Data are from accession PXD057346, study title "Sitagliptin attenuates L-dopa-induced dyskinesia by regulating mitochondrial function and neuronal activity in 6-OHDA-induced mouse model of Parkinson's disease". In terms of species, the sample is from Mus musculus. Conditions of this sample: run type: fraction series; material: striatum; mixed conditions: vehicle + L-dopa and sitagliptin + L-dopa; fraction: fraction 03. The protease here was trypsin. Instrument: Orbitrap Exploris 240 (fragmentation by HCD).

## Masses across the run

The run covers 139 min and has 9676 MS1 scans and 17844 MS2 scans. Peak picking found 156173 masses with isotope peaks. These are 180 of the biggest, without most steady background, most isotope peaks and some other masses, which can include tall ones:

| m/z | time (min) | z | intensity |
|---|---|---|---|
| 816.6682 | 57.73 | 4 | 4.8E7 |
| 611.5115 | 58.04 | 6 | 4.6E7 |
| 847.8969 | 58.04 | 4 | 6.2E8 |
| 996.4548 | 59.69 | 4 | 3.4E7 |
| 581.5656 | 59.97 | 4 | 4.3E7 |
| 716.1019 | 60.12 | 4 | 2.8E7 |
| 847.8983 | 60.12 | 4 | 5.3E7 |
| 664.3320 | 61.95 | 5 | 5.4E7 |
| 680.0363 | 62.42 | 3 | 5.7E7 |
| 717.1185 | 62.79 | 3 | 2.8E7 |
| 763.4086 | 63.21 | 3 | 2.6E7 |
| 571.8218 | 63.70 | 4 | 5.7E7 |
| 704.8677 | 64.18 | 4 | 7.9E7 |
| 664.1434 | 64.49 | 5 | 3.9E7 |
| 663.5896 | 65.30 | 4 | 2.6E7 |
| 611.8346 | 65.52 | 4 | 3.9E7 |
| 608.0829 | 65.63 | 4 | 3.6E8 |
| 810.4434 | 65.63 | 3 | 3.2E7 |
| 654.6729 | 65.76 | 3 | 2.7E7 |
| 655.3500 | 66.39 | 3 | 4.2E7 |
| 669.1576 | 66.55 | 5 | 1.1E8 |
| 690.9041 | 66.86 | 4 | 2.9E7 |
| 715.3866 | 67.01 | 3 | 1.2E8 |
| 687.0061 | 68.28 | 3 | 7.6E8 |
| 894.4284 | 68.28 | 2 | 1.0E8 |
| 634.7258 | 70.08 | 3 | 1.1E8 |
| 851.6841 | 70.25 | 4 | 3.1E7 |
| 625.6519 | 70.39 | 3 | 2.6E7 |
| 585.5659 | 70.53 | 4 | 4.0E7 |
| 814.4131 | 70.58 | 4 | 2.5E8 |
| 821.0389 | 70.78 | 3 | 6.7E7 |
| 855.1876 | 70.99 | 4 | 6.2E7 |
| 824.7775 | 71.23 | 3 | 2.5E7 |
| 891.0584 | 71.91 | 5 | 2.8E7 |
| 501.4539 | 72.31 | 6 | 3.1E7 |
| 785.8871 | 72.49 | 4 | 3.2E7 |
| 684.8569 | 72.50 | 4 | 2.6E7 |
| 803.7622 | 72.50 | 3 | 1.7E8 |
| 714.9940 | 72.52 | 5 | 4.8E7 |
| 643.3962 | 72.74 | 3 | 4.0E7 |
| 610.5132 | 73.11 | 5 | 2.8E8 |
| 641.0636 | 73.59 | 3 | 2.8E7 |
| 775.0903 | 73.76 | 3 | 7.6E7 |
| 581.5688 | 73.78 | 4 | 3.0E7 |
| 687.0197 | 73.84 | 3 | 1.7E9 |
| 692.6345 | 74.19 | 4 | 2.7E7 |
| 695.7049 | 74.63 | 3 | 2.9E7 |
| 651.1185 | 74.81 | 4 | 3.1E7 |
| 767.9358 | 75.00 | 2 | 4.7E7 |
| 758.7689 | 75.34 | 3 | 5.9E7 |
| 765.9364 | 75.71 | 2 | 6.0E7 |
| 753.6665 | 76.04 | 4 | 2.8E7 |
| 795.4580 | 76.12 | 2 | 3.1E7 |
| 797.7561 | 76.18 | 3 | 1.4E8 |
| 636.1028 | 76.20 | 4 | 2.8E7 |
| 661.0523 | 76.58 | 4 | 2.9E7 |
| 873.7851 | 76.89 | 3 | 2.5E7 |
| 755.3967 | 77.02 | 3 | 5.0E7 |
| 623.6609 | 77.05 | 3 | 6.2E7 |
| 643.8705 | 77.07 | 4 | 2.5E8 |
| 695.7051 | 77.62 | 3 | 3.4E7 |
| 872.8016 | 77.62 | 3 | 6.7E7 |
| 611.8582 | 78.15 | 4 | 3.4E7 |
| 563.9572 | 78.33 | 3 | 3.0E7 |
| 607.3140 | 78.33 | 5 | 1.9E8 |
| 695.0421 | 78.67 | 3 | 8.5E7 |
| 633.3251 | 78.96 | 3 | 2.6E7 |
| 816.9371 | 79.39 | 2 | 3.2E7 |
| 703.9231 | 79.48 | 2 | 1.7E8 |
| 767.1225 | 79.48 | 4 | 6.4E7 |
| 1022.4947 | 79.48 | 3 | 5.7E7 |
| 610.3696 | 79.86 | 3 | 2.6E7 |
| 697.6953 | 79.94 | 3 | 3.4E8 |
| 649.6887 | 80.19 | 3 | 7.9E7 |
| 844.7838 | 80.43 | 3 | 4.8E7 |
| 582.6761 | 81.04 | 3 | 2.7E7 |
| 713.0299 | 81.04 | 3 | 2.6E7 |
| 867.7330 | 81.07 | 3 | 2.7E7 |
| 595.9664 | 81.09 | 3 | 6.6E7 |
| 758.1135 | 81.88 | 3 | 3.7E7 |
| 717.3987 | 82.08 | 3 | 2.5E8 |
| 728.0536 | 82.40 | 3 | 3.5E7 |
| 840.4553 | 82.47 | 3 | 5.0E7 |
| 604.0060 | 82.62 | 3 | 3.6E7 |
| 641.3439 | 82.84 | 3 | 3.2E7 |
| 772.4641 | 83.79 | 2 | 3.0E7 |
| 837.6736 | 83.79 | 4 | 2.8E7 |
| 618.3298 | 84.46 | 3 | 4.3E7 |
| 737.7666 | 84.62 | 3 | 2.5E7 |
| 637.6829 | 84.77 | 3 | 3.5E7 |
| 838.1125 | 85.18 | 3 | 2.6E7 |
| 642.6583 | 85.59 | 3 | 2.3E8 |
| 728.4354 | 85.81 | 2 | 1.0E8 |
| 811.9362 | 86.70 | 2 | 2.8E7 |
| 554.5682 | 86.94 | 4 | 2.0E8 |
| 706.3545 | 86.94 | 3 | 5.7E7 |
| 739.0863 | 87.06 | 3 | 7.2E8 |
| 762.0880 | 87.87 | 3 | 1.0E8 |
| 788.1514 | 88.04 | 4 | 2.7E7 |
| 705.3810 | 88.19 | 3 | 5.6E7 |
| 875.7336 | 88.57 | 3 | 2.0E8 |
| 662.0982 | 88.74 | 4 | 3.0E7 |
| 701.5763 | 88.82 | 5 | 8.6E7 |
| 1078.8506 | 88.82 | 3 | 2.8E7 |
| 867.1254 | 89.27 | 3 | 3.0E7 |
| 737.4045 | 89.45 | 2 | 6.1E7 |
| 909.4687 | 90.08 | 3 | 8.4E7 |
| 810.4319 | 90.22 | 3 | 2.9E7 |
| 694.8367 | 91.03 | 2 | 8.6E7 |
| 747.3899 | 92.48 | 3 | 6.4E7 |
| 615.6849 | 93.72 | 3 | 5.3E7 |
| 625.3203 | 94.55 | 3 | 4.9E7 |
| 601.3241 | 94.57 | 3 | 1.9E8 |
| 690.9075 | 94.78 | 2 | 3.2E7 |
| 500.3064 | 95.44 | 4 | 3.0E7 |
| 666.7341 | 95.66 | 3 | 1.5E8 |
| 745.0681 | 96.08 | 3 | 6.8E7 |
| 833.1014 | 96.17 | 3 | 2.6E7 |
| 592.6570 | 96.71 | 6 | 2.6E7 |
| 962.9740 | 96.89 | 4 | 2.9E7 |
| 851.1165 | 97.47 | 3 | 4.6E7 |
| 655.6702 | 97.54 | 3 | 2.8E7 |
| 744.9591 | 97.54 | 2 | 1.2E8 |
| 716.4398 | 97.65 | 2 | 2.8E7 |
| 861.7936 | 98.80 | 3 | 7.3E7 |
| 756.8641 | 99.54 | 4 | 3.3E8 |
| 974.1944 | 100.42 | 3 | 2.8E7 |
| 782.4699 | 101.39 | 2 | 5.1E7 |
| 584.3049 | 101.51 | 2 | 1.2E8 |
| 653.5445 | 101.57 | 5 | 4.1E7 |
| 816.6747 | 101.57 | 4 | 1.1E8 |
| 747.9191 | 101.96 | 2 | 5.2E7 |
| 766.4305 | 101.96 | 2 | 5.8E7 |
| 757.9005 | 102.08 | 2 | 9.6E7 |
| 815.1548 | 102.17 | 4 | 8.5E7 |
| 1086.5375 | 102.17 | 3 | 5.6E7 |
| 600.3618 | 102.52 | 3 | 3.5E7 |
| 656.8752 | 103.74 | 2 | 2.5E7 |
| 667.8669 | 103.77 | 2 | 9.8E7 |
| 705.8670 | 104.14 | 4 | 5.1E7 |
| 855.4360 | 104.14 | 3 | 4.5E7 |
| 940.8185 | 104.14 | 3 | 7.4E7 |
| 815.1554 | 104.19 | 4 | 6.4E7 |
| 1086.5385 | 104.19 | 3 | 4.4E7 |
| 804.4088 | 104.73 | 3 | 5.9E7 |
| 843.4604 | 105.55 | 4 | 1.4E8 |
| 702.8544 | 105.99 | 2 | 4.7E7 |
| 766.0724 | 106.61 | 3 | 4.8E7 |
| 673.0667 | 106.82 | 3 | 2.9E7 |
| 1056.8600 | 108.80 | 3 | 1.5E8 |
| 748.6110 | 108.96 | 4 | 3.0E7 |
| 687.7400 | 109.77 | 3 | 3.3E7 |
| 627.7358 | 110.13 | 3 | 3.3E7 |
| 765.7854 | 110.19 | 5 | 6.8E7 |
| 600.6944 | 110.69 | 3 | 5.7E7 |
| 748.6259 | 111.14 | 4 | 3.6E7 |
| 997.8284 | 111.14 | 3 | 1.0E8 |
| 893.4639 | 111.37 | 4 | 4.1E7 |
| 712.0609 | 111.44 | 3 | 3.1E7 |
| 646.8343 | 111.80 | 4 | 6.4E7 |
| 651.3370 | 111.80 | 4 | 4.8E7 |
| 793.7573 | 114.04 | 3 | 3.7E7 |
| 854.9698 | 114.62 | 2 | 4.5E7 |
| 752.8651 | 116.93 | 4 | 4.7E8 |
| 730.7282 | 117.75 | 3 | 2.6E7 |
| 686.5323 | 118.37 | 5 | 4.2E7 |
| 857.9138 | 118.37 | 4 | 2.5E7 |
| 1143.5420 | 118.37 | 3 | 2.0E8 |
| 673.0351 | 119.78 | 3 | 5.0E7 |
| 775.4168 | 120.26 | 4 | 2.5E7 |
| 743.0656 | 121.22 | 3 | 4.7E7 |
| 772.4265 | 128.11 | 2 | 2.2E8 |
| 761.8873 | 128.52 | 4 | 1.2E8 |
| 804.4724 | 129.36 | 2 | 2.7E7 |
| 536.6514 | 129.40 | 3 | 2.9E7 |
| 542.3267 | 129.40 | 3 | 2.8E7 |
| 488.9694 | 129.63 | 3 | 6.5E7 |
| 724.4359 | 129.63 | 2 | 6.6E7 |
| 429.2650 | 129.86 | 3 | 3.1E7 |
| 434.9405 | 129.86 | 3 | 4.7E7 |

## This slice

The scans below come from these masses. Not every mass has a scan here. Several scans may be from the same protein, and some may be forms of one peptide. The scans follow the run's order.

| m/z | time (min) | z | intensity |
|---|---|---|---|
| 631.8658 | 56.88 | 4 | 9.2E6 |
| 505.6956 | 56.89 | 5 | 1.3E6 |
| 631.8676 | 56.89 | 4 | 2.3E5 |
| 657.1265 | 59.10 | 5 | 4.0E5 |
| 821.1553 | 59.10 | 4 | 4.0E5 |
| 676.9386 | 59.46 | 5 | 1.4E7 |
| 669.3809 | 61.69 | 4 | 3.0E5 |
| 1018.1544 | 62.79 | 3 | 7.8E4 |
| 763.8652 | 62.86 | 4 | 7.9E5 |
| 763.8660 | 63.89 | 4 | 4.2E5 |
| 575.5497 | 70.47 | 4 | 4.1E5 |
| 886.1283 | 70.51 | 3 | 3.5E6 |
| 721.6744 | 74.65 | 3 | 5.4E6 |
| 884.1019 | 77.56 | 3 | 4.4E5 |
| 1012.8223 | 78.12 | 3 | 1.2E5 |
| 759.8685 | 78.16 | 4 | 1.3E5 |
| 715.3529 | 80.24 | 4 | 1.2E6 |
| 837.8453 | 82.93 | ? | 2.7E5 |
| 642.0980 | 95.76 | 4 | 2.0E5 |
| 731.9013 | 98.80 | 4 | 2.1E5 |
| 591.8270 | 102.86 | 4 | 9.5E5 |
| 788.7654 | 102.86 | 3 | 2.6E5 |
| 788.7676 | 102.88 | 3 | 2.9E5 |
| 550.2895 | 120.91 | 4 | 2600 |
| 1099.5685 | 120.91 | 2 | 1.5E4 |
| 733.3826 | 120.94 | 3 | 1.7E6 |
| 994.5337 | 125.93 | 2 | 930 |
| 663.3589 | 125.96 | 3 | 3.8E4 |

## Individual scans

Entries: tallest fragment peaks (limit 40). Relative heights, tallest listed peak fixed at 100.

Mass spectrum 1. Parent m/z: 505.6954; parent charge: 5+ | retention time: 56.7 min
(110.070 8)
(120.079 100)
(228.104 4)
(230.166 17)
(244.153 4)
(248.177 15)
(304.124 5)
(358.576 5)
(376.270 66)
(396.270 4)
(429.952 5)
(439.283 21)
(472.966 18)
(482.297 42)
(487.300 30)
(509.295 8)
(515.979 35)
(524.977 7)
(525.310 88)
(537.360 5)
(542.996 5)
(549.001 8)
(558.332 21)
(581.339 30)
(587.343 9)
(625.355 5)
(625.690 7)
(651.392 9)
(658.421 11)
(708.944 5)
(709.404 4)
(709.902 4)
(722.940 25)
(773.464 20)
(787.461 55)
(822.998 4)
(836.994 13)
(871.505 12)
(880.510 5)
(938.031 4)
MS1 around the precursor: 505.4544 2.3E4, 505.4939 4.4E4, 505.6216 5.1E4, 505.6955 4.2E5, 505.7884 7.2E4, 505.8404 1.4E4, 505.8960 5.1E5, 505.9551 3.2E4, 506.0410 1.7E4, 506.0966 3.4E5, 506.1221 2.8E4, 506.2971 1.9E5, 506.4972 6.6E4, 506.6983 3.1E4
Ranked matches: {"[TMT6plex]-K[TMT6plex]K[TMT6plex]ELEEEVSNFQK[TMT6plex]": "99%"}
Ion assignments: {"y1": 376.27, "y3": 651.39, "b3++": 537.36, "b3+++": 358.58, "b4+++": 396.27, "b5++": 658.42, "b5+++": 439.28, "b6++": 722.94, "b6+++": 482.30, "b7++": 787.46, "b7+++": 525.31, "b8++": 836.99, "b8+++": 558.33, "b9++": 880.51, "b9+++": 587.34, "b10+++": 625.36, "y2-NH3": 487.30, "y2-NH3++": 244.15, "b9-H2O++": 871.51, "Imm-F": 120.08, "intact tag": 230.17, "b10+++ iso1": 625.69}

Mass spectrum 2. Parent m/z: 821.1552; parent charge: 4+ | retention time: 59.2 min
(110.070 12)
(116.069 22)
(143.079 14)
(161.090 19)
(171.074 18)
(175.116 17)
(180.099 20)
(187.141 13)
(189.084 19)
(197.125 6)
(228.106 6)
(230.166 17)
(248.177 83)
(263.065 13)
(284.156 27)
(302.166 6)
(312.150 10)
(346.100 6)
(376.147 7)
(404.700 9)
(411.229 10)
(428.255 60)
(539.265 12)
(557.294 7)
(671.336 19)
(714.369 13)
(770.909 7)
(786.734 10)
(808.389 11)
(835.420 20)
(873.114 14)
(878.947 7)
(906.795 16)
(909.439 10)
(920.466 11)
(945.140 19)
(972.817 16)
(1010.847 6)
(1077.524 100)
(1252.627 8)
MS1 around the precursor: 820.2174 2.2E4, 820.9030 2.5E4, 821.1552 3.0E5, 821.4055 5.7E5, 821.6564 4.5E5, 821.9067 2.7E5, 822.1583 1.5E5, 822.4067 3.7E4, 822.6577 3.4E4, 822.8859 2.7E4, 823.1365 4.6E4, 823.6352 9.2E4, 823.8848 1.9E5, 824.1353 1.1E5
Ranked matches: {"[TMT6plex]-STLM[Oxidation]DTLFNTK[TMT6plex]FESDPATHNEPGVR": "90%"}
Ion assignments: {"y1": 175.12, "y4": 428.26, "y5": 557.29, "y6": 671.34, "y7": 808.39, "y7++": 404.70, "y8": 909.44, "y10": 1077.52, "y10++": 539.27, "y4-NH3": 411.23, "LM[Oxidation]D internal": 376.15, "Imm-H": 110.07, "intact tag": 230.17}

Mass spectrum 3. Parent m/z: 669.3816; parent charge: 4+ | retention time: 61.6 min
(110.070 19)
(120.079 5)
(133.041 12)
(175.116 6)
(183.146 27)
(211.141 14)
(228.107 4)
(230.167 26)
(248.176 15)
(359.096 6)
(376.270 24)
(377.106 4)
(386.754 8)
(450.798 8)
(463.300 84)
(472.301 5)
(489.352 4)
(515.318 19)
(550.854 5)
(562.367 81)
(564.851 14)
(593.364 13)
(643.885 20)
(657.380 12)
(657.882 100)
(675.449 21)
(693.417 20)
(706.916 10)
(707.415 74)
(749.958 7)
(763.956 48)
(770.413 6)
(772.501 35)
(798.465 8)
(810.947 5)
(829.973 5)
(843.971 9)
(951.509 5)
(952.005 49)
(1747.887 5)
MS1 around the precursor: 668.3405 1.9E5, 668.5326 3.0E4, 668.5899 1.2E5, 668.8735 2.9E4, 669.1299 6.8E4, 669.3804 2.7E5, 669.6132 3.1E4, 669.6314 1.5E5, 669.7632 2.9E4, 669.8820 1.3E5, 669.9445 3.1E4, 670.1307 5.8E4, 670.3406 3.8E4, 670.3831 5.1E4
Ranked matches: {"NK[TMT6plex]AK[TMT6plex]EVGEVLC[Carbamidomethyl]TDPLVSK[TMT6plex]": "99%"}
Ion assignments: {"y1": 376.27, "y2": 463.30, "y3": 562.37, "y4": 675.45, "y5": 772.50, "y5++": 386.75, "b2": 472.30, "b4++": 450.80, "b5++": 515.32, "b6++": 564.85, "b7++": 593.36, "b8++": 657.88, "b9++": 707.42, "b10++": 763.96, "b11++": 843.97, "b13++": 952.01, "PL-CO internal": 183.15, "PL internal": 211.14, "C[Carbamidomethyl]TD-H2O internal": 359.10, "C[Carbamidomethyl]TD internal": 377.11, "Imm-C(cam)": 133.04, "intact tag": 230.17}

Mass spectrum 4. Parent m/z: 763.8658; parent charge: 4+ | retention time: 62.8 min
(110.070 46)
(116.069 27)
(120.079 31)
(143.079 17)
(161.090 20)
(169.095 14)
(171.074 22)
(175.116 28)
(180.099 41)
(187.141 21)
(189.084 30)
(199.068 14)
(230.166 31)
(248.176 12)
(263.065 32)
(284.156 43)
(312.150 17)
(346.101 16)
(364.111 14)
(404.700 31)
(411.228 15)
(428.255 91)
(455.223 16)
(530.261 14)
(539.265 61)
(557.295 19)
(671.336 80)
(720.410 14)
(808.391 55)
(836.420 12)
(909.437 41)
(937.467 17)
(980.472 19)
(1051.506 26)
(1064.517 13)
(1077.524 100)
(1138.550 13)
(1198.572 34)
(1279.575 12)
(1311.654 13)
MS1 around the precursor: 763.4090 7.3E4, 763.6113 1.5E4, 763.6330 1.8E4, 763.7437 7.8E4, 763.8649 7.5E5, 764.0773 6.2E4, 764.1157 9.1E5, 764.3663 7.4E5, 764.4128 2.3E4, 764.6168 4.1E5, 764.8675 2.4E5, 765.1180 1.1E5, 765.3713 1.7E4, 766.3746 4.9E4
Against scan 2, this peptide measures about 229.16 Da lighter. Shared peaks include that scan's y4, y5, y6, y7, y7++, y8, y10 and y10++.
Ranked matches: {"STLM[Oxidation]DTLFNTK[TMT6plex]FESDPATHNEPGVR": "90%"}
Ion assignments: {"y1": 175.12, "y4": 428.26, "y5": 557.30, "y6": 671.34, "y7": 808.39, "y7++": 404.70, "y8": 909.44, "y8++": 455.22, "y9": 980.47, "y10": 1077.52, "y10++": 539.27, "y12": 1279.58, "y17++": 1064.52, "b2": 189.08, "y4-NH3": 411.23, "y10-H2O++": 530.26, "b2-H2O": 171.07, "b3-H2O": 284.16, "a2": 161.09, "PA internal": 169.10, "M[Oxidation]D internal": 263.07, "M[Oxidation]DT-H2O internal": 346.10, "M[Oxidation]DT internal": 364.11, "FNTK[TMT6plex] internal": 720.41, "Imm-H": 110.07, "Imm-F": 120.08, "intact tag": 230.17}

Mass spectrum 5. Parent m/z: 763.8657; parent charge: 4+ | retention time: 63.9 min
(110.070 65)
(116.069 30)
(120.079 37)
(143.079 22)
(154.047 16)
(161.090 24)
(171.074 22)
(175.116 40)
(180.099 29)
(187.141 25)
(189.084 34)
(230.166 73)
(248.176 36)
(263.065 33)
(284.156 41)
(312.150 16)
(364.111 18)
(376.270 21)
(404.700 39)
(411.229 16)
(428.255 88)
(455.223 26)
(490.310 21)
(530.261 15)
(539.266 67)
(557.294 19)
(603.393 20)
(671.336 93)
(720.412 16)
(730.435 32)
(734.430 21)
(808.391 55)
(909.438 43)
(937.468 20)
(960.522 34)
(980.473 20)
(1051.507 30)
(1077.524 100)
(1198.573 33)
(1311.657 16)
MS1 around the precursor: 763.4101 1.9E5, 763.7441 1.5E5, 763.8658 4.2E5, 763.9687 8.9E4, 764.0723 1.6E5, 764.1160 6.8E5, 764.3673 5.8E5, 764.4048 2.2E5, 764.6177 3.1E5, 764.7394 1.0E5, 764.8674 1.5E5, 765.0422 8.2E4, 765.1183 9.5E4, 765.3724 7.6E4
The same precursor as scan 4. Recurring here: that scan's y6, y7, y7++, y8, y8++, y9, y10 and y10++.
Ranked matches: {"STLM[Oxidation]DTLFNTK[TMT6plex]FESDPATHNEPGVR": "90%"}
Ion assignments: {"y1": 175.12, "y4": 428.26, "y5": 557.29, "y6": 671.34, "y7": 808.39, "y7++": 404.70, "y8": 909.44, "y8++": 455.22, "y9": 980.47, "y10": 1077.52, "y10++": 539.27, "b2": 189.08, "y4-NH3": 411.23, "y10-H2O++": 530.26, "b2-H2O": 171.07, "b3-H2O": 284.16, "a2": 161.09, "M[Oxidation]D internal": 263.07, "M[Oxidation]DT internal": 364.11, "FNTK[TMT6plex] internal": 720.41, "Imm-H": 110.07, "Imm-F": 120.08, "intact tag": 230.17}

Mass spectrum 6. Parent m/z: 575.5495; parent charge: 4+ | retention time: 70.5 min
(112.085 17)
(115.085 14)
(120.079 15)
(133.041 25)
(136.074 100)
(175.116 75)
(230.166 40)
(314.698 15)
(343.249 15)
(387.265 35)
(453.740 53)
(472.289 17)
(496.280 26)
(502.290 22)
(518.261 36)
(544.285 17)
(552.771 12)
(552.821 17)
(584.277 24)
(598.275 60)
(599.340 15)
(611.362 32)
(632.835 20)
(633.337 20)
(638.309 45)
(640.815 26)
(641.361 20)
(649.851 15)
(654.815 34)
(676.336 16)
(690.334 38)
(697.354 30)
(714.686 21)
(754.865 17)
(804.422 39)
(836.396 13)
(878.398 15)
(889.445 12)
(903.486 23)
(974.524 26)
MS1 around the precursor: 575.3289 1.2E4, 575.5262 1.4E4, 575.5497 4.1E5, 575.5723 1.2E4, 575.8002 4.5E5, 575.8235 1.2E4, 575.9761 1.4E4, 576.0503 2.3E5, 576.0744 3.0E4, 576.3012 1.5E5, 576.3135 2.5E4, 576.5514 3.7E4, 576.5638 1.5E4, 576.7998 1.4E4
Ranked matches: {"[TMT6plex]-LERYDEC[Carbamidomethyl]LAVYRDLVR": "99%"}
Ion assignments: {"y1": 175.12, "y3": 387.27, "y4": 502.29, "y8++": 496.28, "y9++": 552.82, "y10++": 632.84, "y11++": 697.35, "y12++": 754.87, "y13++": 836.40, "b1": 343.25, "b2": 472.29, "b3++": 314.70, "b5++": 453.74, "b6++": 518.26, "b7++": 598.28, "b8++": 654.82, "b9++": 690.33, "b13+++": 638.31, "y5-NH3": 641.36, "y6-NH3": 804.42, "y7-NH3": 903.49, "y8-NH3": 974.52, "b3-NH3": 611.36, "b5-NH3": 889.45, "Imm-R-NH3": 112.09, "Imm-C(cam)": 133.04, "Imm-Y": 136.07, "intact tag": 230.17, "y10++ iso1": 633.34}

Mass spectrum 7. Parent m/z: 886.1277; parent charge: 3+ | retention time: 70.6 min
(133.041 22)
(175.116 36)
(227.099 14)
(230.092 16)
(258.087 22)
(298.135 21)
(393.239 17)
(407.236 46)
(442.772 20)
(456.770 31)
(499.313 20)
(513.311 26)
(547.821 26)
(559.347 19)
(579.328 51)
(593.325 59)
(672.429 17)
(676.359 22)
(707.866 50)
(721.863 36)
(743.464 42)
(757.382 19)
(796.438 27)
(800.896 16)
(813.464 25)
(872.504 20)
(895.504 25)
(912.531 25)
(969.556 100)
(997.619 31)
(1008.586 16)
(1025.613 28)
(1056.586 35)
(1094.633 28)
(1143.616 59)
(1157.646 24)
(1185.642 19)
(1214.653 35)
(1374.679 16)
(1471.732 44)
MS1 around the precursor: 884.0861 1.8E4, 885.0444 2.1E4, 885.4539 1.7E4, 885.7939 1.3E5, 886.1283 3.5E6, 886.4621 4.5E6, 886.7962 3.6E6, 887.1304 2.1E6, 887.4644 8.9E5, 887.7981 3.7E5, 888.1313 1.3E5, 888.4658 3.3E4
Ranked matches: {"[TMT6plex]-GLRQEVIC[Carbamidomethyl]PC[Carbamidomethyl]ASSPEALTVAIR": "99%"}
Ion assignments: {"y1": 175.12, "y5": 559.35, "y6": 672.43, "y7": 743.46, "y8": 872.50, "y9": 969.56, "y10": 1056.59, "y11": 1143.62, "y12": 1214.65, "y13": 1374.68, "y14": 1471.73, "b5": 813.46, "b5++": 407.24, "b6": 912.53, "b6++": 456.77, "b7": 1025.61, "b7++": 513.31, "b8": 1185.64, "b8++": 593.33, "b10++": 721.86, "b11++": 757.38, "b12++": 800.90, "b5-NH3": 796.44, "b6-NH3": 895.50, "b7-NH3": 1008.59, "a7": 997.62, "a8": 1157.65, "PE internal": 227.10, "C[Carbamidomethyl]P-CO internal": 230.09, "C[Carbamidomethyl]P internal": 258.09, "PEA internal": 298.14, "Imm-C(cam)": 133.04}

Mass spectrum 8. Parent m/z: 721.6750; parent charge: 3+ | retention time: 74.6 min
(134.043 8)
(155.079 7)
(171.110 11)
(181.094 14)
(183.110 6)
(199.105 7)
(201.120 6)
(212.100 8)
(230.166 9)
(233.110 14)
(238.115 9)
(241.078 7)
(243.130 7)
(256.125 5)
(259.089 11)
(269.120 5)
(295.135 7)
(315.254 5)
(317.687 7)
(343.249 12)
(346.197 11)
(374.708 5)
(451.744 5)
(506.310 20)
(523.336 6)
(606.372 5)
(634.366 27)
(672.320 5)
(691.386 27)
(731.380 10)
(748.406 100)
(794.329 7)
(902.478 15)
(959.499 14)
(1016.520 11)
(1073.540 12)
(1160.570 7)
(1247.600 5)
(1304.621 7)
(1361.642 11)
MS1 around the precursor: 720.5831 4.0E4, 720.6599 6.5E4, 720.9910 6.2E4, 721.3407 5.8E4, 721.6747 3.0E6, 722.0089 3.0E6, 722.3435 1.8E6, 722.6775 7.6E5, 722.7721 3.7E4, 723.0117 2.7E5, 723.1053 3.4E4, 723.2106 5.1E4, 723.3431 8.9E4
Ranked matches: {"[TMT6plex]-LYQGGPGGGGSSGGPTIEEVD": "99%"}
Ion assignments: {"y1": 134.04, "y2": 233.11, "b1": 343.25, "b2": 506.31, "b3": 634.37, "b4": 691.39, "b5": 748.41, "b7": 902.48, "b8": 959.50, "b9": 1016.52, "b10": 1073.54, "b11": 1160.57, "b12": 1247.60, "b13": 1304.62, "b14": 1361.64, "b5-NH3": 731.38, "a1": 315.25, "a3": 606.37, "GP internal": 155.08, "PT-CO internal": 171.11, "PT-H2O internal": 181.09, "PT internal": 199.11, "GGP internal": 212.10, "GPT-H2O internal": 238.12, "EE-H2O internal": 241.08, "IE internal": 243.13, "GPT internal": 256.13, "EE internal": 259.09, "GGPG internal": 269.12, "intact tag": 230.17}

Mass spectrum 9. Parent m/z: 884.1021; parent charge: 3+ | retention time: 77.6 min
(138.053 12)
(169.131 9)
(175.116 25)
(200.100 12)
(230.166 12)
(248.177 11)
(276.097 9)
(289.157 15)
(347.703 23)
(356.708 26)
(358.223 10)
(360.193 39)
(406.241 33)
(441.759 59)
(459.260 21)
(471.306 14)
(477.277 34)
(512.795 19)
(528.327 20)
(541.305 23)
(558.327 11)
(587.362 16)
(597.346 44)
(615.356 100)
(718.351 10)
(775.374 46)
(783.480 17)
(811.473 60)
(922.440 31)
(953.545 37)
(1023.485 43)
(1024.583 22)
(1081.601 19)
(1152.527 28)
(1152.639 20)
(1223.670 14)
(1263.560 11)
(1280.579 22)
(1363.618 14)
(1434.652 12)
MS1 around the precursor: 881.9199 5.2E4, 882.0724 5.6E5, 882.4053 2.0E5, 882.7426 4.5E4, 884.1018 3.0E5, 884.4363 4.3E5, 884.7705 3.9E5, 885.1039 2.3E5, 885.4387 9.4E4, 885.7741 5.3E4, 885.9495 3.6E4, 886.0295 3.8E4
Ranked matches: {"[TMT6plex]-GALGSPVAAAGAAM[Oxidation]QETFGC[Carbamidomethyl]VVANR": "99%"}
Ion assignments: {"y1": 175.12, "y2": 289.16, "y3": 360.19, "y4": 459.26, "y5": 558.33, "y6": 718.35, "y7": 775.37, "y8": 922.44, "y9": 1023.49, "y10": 1152.53, "y11": 1280.58, "b2": 358.22, "b3": 471.31, "b4": 528.33, "b5": 615.36, "b7": 811.47, "b9": 953.55, "b10": 1024.58, "b11": 1081.60, "b12": 1152.64, "b13": 1223.67, "y5-NH3": 541.31, "y11-NH3": 1263.56, "y12-CH4SO": 1363.62, "y13-CH4SO": 1434.65, "b5-H2O": 597.35, "a5": 587.36, "a7": 783.48, "AAG internal": 200.10, "M[Oxidation]Q internal": 276.10, "intact tag": 230.17}

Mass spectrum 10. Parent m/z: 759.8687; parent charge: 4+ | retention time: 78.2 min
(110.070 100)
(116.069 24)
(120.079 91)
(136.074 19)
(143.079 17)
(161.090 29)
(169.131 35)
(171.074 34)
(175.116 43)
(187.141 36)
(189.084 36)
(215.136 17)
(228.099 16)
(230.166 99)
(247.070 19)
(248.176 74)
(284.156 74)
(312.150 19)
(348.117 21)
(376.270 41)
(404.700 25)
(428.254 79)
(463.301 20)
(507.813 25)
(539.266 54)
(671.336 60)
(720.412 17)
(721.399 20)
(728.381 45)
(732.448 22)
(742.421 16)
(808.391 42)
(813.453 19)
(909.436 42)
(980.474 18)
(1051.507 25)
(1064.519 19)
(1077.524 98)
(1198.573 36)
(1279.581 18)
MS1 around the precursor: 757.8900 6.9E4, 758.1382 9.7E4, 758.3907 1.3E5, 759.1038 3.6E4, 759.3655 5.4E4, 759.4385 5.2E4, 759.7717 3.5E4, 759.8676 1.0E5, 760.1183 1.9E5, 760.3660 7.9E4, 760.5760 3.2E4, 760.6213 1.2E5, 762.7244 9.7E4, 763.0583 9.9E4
Compared with scan 5, the neutral mass is about 15.99 Da lighter. Shared peaks include that scan's y1, y4, y6, y7, y7++, y9, y10 and y10++.
Ranked matches: {"STLMDTLFNTK[TMT6plex]FESDPATHNEPGVR": "90%"}
Ion assignments: {"y1": 175.12, "y4": 428.25, "y6": 671.34, "y7": 808.39, "y7++": 404.70, "y9": 980.47, "y10": 1077.52, "y10++": 539.27, "y12": 1279.58, "b2": 189.08, "b17++": 1064.52, "b2-H2O": 171.07, "b3-H2O": 284.16, "a2": 161.09, "TL-CO internal": 187.14, "TL internal": 215.14, "MD internal": 247.07, "MDT internal": 348.12, "FNTK[TMT6plex] internal": 720.41, "K[TMT6plex]FES internal": 721.40, "Imm-H": 110.07, "Imm-F": 120.08, "intact tag": 230.17}

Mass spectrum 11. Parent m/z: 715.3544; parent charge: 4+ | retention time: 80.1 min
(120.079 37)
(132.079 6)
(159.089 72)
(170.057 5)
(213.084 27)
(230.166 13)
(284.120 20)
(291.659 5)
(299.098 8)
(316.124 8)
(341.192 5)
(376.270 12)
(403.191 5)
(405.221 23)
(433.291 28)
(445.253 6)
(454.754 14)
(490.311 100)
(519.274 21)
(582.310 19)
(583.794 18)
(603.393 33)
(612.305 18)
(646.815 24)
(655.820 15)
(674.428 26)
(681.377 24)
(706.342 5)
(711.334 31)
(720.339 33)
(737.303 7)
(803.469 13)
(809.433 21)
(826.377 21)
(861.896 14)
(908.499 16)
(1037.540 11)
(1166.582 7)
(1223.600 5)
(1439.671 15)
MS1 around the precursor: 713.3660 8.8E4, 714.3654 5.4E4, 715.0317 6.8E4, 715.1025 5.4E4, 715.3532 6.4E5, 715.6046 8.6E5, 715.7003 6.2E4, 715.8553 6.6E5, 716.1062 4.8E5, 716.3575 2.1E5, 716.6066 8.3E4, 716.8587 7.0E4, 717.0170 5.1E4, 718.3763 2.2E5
Ranked matches: {"[TMT6plex]-SQHVQVEEGSEPDAFWEALGGK[TMT6plex]": "99%"}
Ion assignments: {"y1": 376.27, "y2": 433.29, "y3": 490.31, "y4": 603.39, "y5": 674.43, "y6": 803.47, "b2": 445.25, "b3": 582.31, "b3++": 291.66, "b4": 681.38, "b4++": 341.19, "b5": 809.43, "b5++": 405.22, "b6": 908.50, "b6++": 454.75, "b7": 1037.54, "b7++": 519.27, "b8": 1166.58, "b8++": 583.79, "b9": 1223.60, "b9++": 612.31, "b10++": 655.82, "b11": 1439.67, "b11++": 720.34, "b13++": 826.38, "b14++": 861.90, "b10-H2O++": 646.82, "b11-H2O++": 711.33, "PD internal": 213.08, "PDA internal": 284.12, "WE internal": 316.12, "Imm-F": 120.08, "Imm-W": 159.09, "intact tag": 230.17}

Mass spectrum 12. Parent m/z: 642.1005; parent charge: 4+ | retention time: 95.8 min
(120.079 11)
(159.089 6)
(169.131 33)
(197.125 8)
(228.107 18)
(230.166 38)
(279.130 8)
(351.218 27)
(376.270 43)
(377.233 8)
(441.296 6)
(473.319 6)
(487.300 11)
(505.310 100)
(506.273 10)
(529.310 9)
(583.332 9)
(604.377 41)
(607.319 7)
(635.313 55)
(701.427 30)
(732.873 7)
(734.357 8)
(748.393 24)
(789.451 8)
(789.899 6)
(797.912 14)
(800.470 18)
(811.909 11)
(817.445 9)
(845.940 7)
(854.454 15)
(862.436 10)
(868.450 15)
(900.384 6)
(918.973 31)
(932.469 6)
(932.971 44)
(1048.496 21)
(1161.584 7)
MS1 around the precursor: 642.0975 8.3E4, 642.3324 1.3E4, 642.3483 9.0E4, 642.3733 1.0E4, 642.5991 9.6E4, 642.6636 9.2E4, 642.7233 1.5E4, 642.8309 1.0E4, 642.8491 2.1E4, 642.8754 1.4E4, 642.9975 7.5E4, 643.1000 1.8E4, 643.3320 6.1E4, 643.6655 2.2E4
Ranked matches: {"[TMT6plex]-FEELNADLFRGTLEPVEK[TMT6plex]": "90%"}
Ion assignments: {"y1": 376.27, "y2": 505.31, "y3": 604.38, "y4": 701.43, "y4++": 351.22, "b1": 377.23, "b2": 506.27, "b3": 635.31, "b4": 748.39, "b5": 862.44, "b7": 1048.50, "b8": 1161.58, "b10++": 732.87, "b12++": 811.91, "b13++": 868.45, "b14++": 932.97, "y2-H2O": 487.30, "a3": 607.32, "PV-CO internal": 169.13, "PV internal": 197.13, "Imm-F": 120.08, "intact tag": 230.17}

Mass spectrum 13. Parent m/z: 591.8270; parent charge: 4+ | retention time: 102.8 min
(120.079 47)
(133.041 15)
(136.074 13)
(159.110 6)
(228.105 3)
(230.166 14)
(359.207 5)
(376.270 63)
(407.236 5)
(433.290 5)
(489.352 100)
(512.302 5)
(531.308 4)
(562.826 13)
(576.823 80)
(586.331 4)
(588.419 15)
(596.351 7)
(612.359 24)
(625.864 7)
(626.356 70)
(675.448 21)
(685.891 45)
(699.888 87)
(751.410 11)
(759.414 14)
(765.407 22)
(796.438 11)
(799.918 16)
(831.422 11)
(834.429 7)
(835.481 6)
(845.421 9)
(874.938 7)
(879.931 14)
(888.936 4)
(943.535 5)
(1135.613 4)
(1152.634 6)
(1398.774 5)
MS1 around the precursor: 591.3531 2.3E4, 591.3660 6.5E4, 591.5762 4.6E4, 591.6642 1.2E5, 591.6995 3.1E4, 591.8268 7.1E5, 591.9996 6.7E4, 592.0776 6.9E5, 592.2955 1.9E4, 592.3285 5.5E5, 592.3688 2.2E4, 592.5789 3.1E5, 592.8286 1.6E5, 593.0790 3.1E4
Ranked matches: {"[TMT6plex]-ELNARPLEVFMC[Carbamidomethyl]SVLK[TMT6plex]": "99%"}
Ion assignments: {"y1": 376.27, "y2": 489.35, "y3": 588.42, "y4": 675.45, "y5": 835.48, "b1": 359.21, "b3": 586.33, "b5++": 407.24, "b7++": 512.30, "b8": 1152.63, "b8++": 576.82, "b9++": 626.36, "b10": 1398.77, "b10++": 699.89, "b11++": 765.41, "b12++": 845.42, "b13++": 888.94, "b5-NH3": 796.44, "b8-NH3": 1135.61, "b13-H2O++": 879.93, "Imm-F": 120.08, "Imm-C(cam)": 133.04, "intact tag": 230.17}

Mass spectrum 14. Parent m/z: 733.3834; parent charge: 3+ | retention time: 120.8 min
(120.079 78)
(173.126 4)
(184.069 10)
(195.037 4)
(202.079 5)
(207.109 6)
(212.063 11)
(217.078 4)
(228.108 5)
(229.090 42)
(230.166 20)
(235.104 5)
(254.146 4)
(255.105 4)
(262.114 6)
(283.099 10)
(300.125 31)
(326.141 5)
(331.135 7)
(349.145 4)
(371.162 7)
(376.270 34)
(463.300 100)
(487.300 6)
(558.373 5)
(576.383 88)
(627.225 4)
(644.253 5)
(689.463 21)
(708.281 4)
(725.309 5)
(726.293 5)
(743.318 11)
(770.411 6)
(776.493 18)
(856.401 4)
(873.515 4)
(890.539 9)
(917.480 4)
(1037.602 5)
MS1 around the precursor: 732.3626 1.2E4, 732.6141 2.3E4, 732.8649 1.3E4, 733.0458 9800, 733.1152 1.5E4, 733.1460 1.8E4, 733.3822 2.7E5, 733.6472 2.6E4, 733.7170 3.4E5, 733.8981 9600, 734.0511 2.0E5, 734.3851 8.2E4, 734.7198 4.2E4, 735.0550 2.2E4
Ranked matches: {"NNAASEGVLASFFNSLLSK[TMT6plex]": "99%"}
Ion assignments: {"y1": 376.27, "y2": 463.30, "y3": 576.38, "y4": 689.46, "y5": 776.49, "y6": 890.54, "y7": 1037.60, "b2": 229.09, "b3": 300.13, "b4": 371.16, "b7": 644.25, "b8": 743.32, "b9": 856.40, "y3-H2O": 558.37, "y6-NH3": 873.52, "b2-NH3": 212.06, "b3-NH3": 283.10, "b7-NH3": 627.23, "b8-H2O": 725.31, "b8-NH3": 726.29, "NS-H2O internal": 184.07, "NS internal": 202.08, "SF-CO internal": 207.11, "SE internal": 217.08, "SF internal": 235.10, "FN internal": 262.11, "FNS-H2O internal": 331.14, "FNS internal": 349.15, "Imm-F": 120.08, "intact tag": 230.17}

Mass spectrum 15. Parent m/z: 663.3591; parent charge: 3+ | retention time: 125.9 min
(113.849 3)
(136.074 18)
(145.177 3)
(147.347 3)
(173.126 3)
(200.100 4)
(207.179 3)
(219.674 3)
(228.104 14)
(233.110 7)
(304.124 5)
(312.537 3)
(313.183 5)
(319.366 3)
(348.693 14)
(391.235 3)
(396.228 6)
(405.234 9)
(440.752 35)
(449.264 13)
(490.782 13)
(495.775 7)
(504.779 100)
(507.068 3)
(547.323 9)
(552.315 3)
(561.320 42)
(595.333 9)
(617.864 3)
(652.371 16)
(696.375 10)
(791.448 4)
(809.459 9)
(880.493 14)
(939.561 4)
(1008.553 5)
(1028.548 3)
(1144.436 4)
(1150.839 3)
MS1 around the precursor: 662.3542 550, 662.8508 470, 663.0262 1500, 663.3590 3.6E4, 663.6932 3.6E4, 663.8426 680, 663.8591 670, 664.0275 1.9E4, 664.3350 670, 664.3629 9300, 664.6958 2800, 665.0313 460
Ranked matches: {"[TMT6plex]-DIHTLAQLISAYSLVD": "99%"}
Ion assignments: {"y2": 233.11, "b3": 595.33, "b4": 696.38, "b4++": 348.69, "b5": 809.46, "b5++": 405.23, "b6": 880.49, "b6++": 440.75, "b7": 1008.55, "b7++": 504.78, "b8++": 561.32, "b9++": 617.86, "b5-H2O": 791.45, "b5-H2O++": 396.23, "b7-H2O++": 495.78, "b8-H2O++": 552.32, "b10-H2O++": 652.37, "AQ internal": 200.10, "LAQ internal": 313.18, "Imm-Y": 136.07}

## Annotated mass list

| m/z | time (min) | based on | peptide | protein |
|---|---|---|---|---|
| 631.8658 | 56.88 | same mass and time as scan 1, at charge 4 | [TMT6plex]-K[TMT6plex]K[TMT6plex]ELEEEVSNFQK[TMT6plex] | Septin11 |
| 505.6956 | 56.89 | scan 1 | [TMT6plex]-K[TMT6plex]K[TMT6plex]ELEEEVSNFQK[TMT6plex] | Septin11 |
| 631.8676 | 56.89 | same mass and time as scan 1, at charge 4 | [TMT6plex]-K[TMT6plex]K[TMT6plex]ELEEEVSNFQK[TMT6plex] | Septin11 |
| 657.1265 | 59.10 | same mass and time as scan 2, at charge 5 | [TMT6plex]-STLM[Oxidation]DTLFNTK[TMT6plex]FESDPATHNEPGVR | Septin11 |
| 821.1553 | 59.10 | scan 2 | [TMT6plex]-STLM[Oxidation]DTLFNTK[TMT6plex]FESDPATHNEPGVR | Septin11 |
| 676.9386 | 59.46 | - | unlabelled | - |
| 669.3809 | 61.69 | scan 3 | NK[TMT6plex]AK[TMT6plex]EVGEVLC[Carbamidomethyl]TDPLVSK[TMT6plex] | Aldh5a1 |
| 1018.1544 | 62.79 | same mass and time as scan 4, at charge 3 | STLM[Oxidation]DTLFNTK[TMT6plex]FESDPATHNEPGVR | Septin11 |
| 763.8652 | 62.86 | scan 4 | STLM[Oxidation]DTLFNTK[TMT6plex]FESDPATHNEPGVR | Septin11 |
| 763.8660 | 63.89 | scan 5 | STLM[Oxidation]DTLFNTK[TMT6plex]FESDPATHNEPGVR | Septin11 |
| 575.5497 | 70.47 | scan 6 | [TMT6plex]-LERYDEC[Carbamidomethyl]LAVYRDLVR | Srp72 |
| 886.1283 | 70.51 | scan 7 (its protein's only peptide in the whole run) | [TMT6plex]-GLRQEVIC[Carbamidomethyl]PC[Carbamidomethyl]ASSPEALTVAIR | Dip2c (rests on one peptide) |
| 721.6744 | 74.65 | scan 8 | [TMT6plex]-LYQGGPGGGGSSGGPTIEEVD | Hspa2 |
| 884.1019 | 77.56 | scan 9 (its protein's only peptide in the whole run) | [TMT6plex]-GALGSPVAAAGAAM[Oxidation]QETFGC[Carbamidomethyl]VVANR | Habp4 (rests on one peptide) |
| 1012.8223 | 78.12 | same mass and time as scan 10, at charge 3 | STLMDTLFNTK[TMT6plex]FESDPATHNEPGVR | Septin11 |
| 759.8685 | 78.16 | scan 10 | STLMDTLFNTK[TMT6plex]FESDPATHNEPGVR | Septin11 |
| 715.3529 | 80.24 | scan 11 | [TMT6plex]-SQHVQVEEGSEPDAFWEALGGK[TMT6plex] | Gsn |
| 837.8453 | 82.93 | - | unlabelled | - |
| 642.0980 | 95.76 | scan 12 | [TMT6plex]-FEELNADLFRGTLEPVEK[TMT6plex] | Hspa2 |
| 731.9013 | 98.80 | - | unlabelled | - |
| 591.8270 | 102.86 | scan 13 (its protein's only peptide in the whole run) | [TMT6plex]-ELNARPLEVFMC[Carbamidomethyl]SVLK[TMT6plex] | Sar1b (rests on one peptide) |
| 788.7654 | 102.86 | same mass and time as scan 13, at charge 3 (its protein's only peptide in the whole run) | [TMT6plex]-ELNARPLEVFMC[Carbamidomethyl]SVLK[TMT6plex] | Sar1b (rests on one peptide) |
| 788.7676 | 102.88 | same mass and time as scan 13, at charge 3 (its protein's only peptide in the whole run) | [TMT6plex]-ELNARPLEVFMC[Carbamidomethyl]SVLK[TMT6plex] | Sar1b (rests on one peptide) |
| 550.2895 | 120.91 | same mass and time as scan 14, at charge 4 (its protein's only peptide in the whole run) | NNAASEGVLASFFNSLLSK[TMT6plex] | Dync1li2 (rests on one peptide) |
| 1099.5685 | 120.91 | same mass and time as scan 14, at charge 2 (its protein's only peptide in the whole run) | NNAASEGVLASFFNSLLSK[TMT6plex] | Dync1li2 (rests on one peptide) |
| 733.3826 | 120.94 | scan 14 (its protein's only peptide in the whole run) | NNAASEGVLASFFNSLLSK[TMT6plex] | Dync1li2 (rests on one peptide) |
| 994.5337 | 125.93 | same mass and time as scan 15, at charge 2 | [TMT6plex]-DIHTLAQLISAYSLVD | Srp72 |
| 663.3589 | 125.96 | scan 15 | [TMT6plex]-DIHTLAQLISAYSLVD | Srp72 |

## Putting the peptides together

- Scans 1, 2, 4, 5 and 10: 2 peptides of Septin-11 (Septin11, Q8C1B7). These scans cover residues 55-79 and 385-397 of its 431 residues.
- Scans 6 and 15: 2 peptides of Signal recognition particle subunit SRP72 (Srp72, F8VQC1). These scans cover residues 122-137 and 480-495 of its 671 residues.
- Scans 8 and 12: 2 peptides of Heat shock-related 70 kDa protein 2 (Hspa2, P17156). These scans cover residues 305-322 and 613-633 of its 633 residues.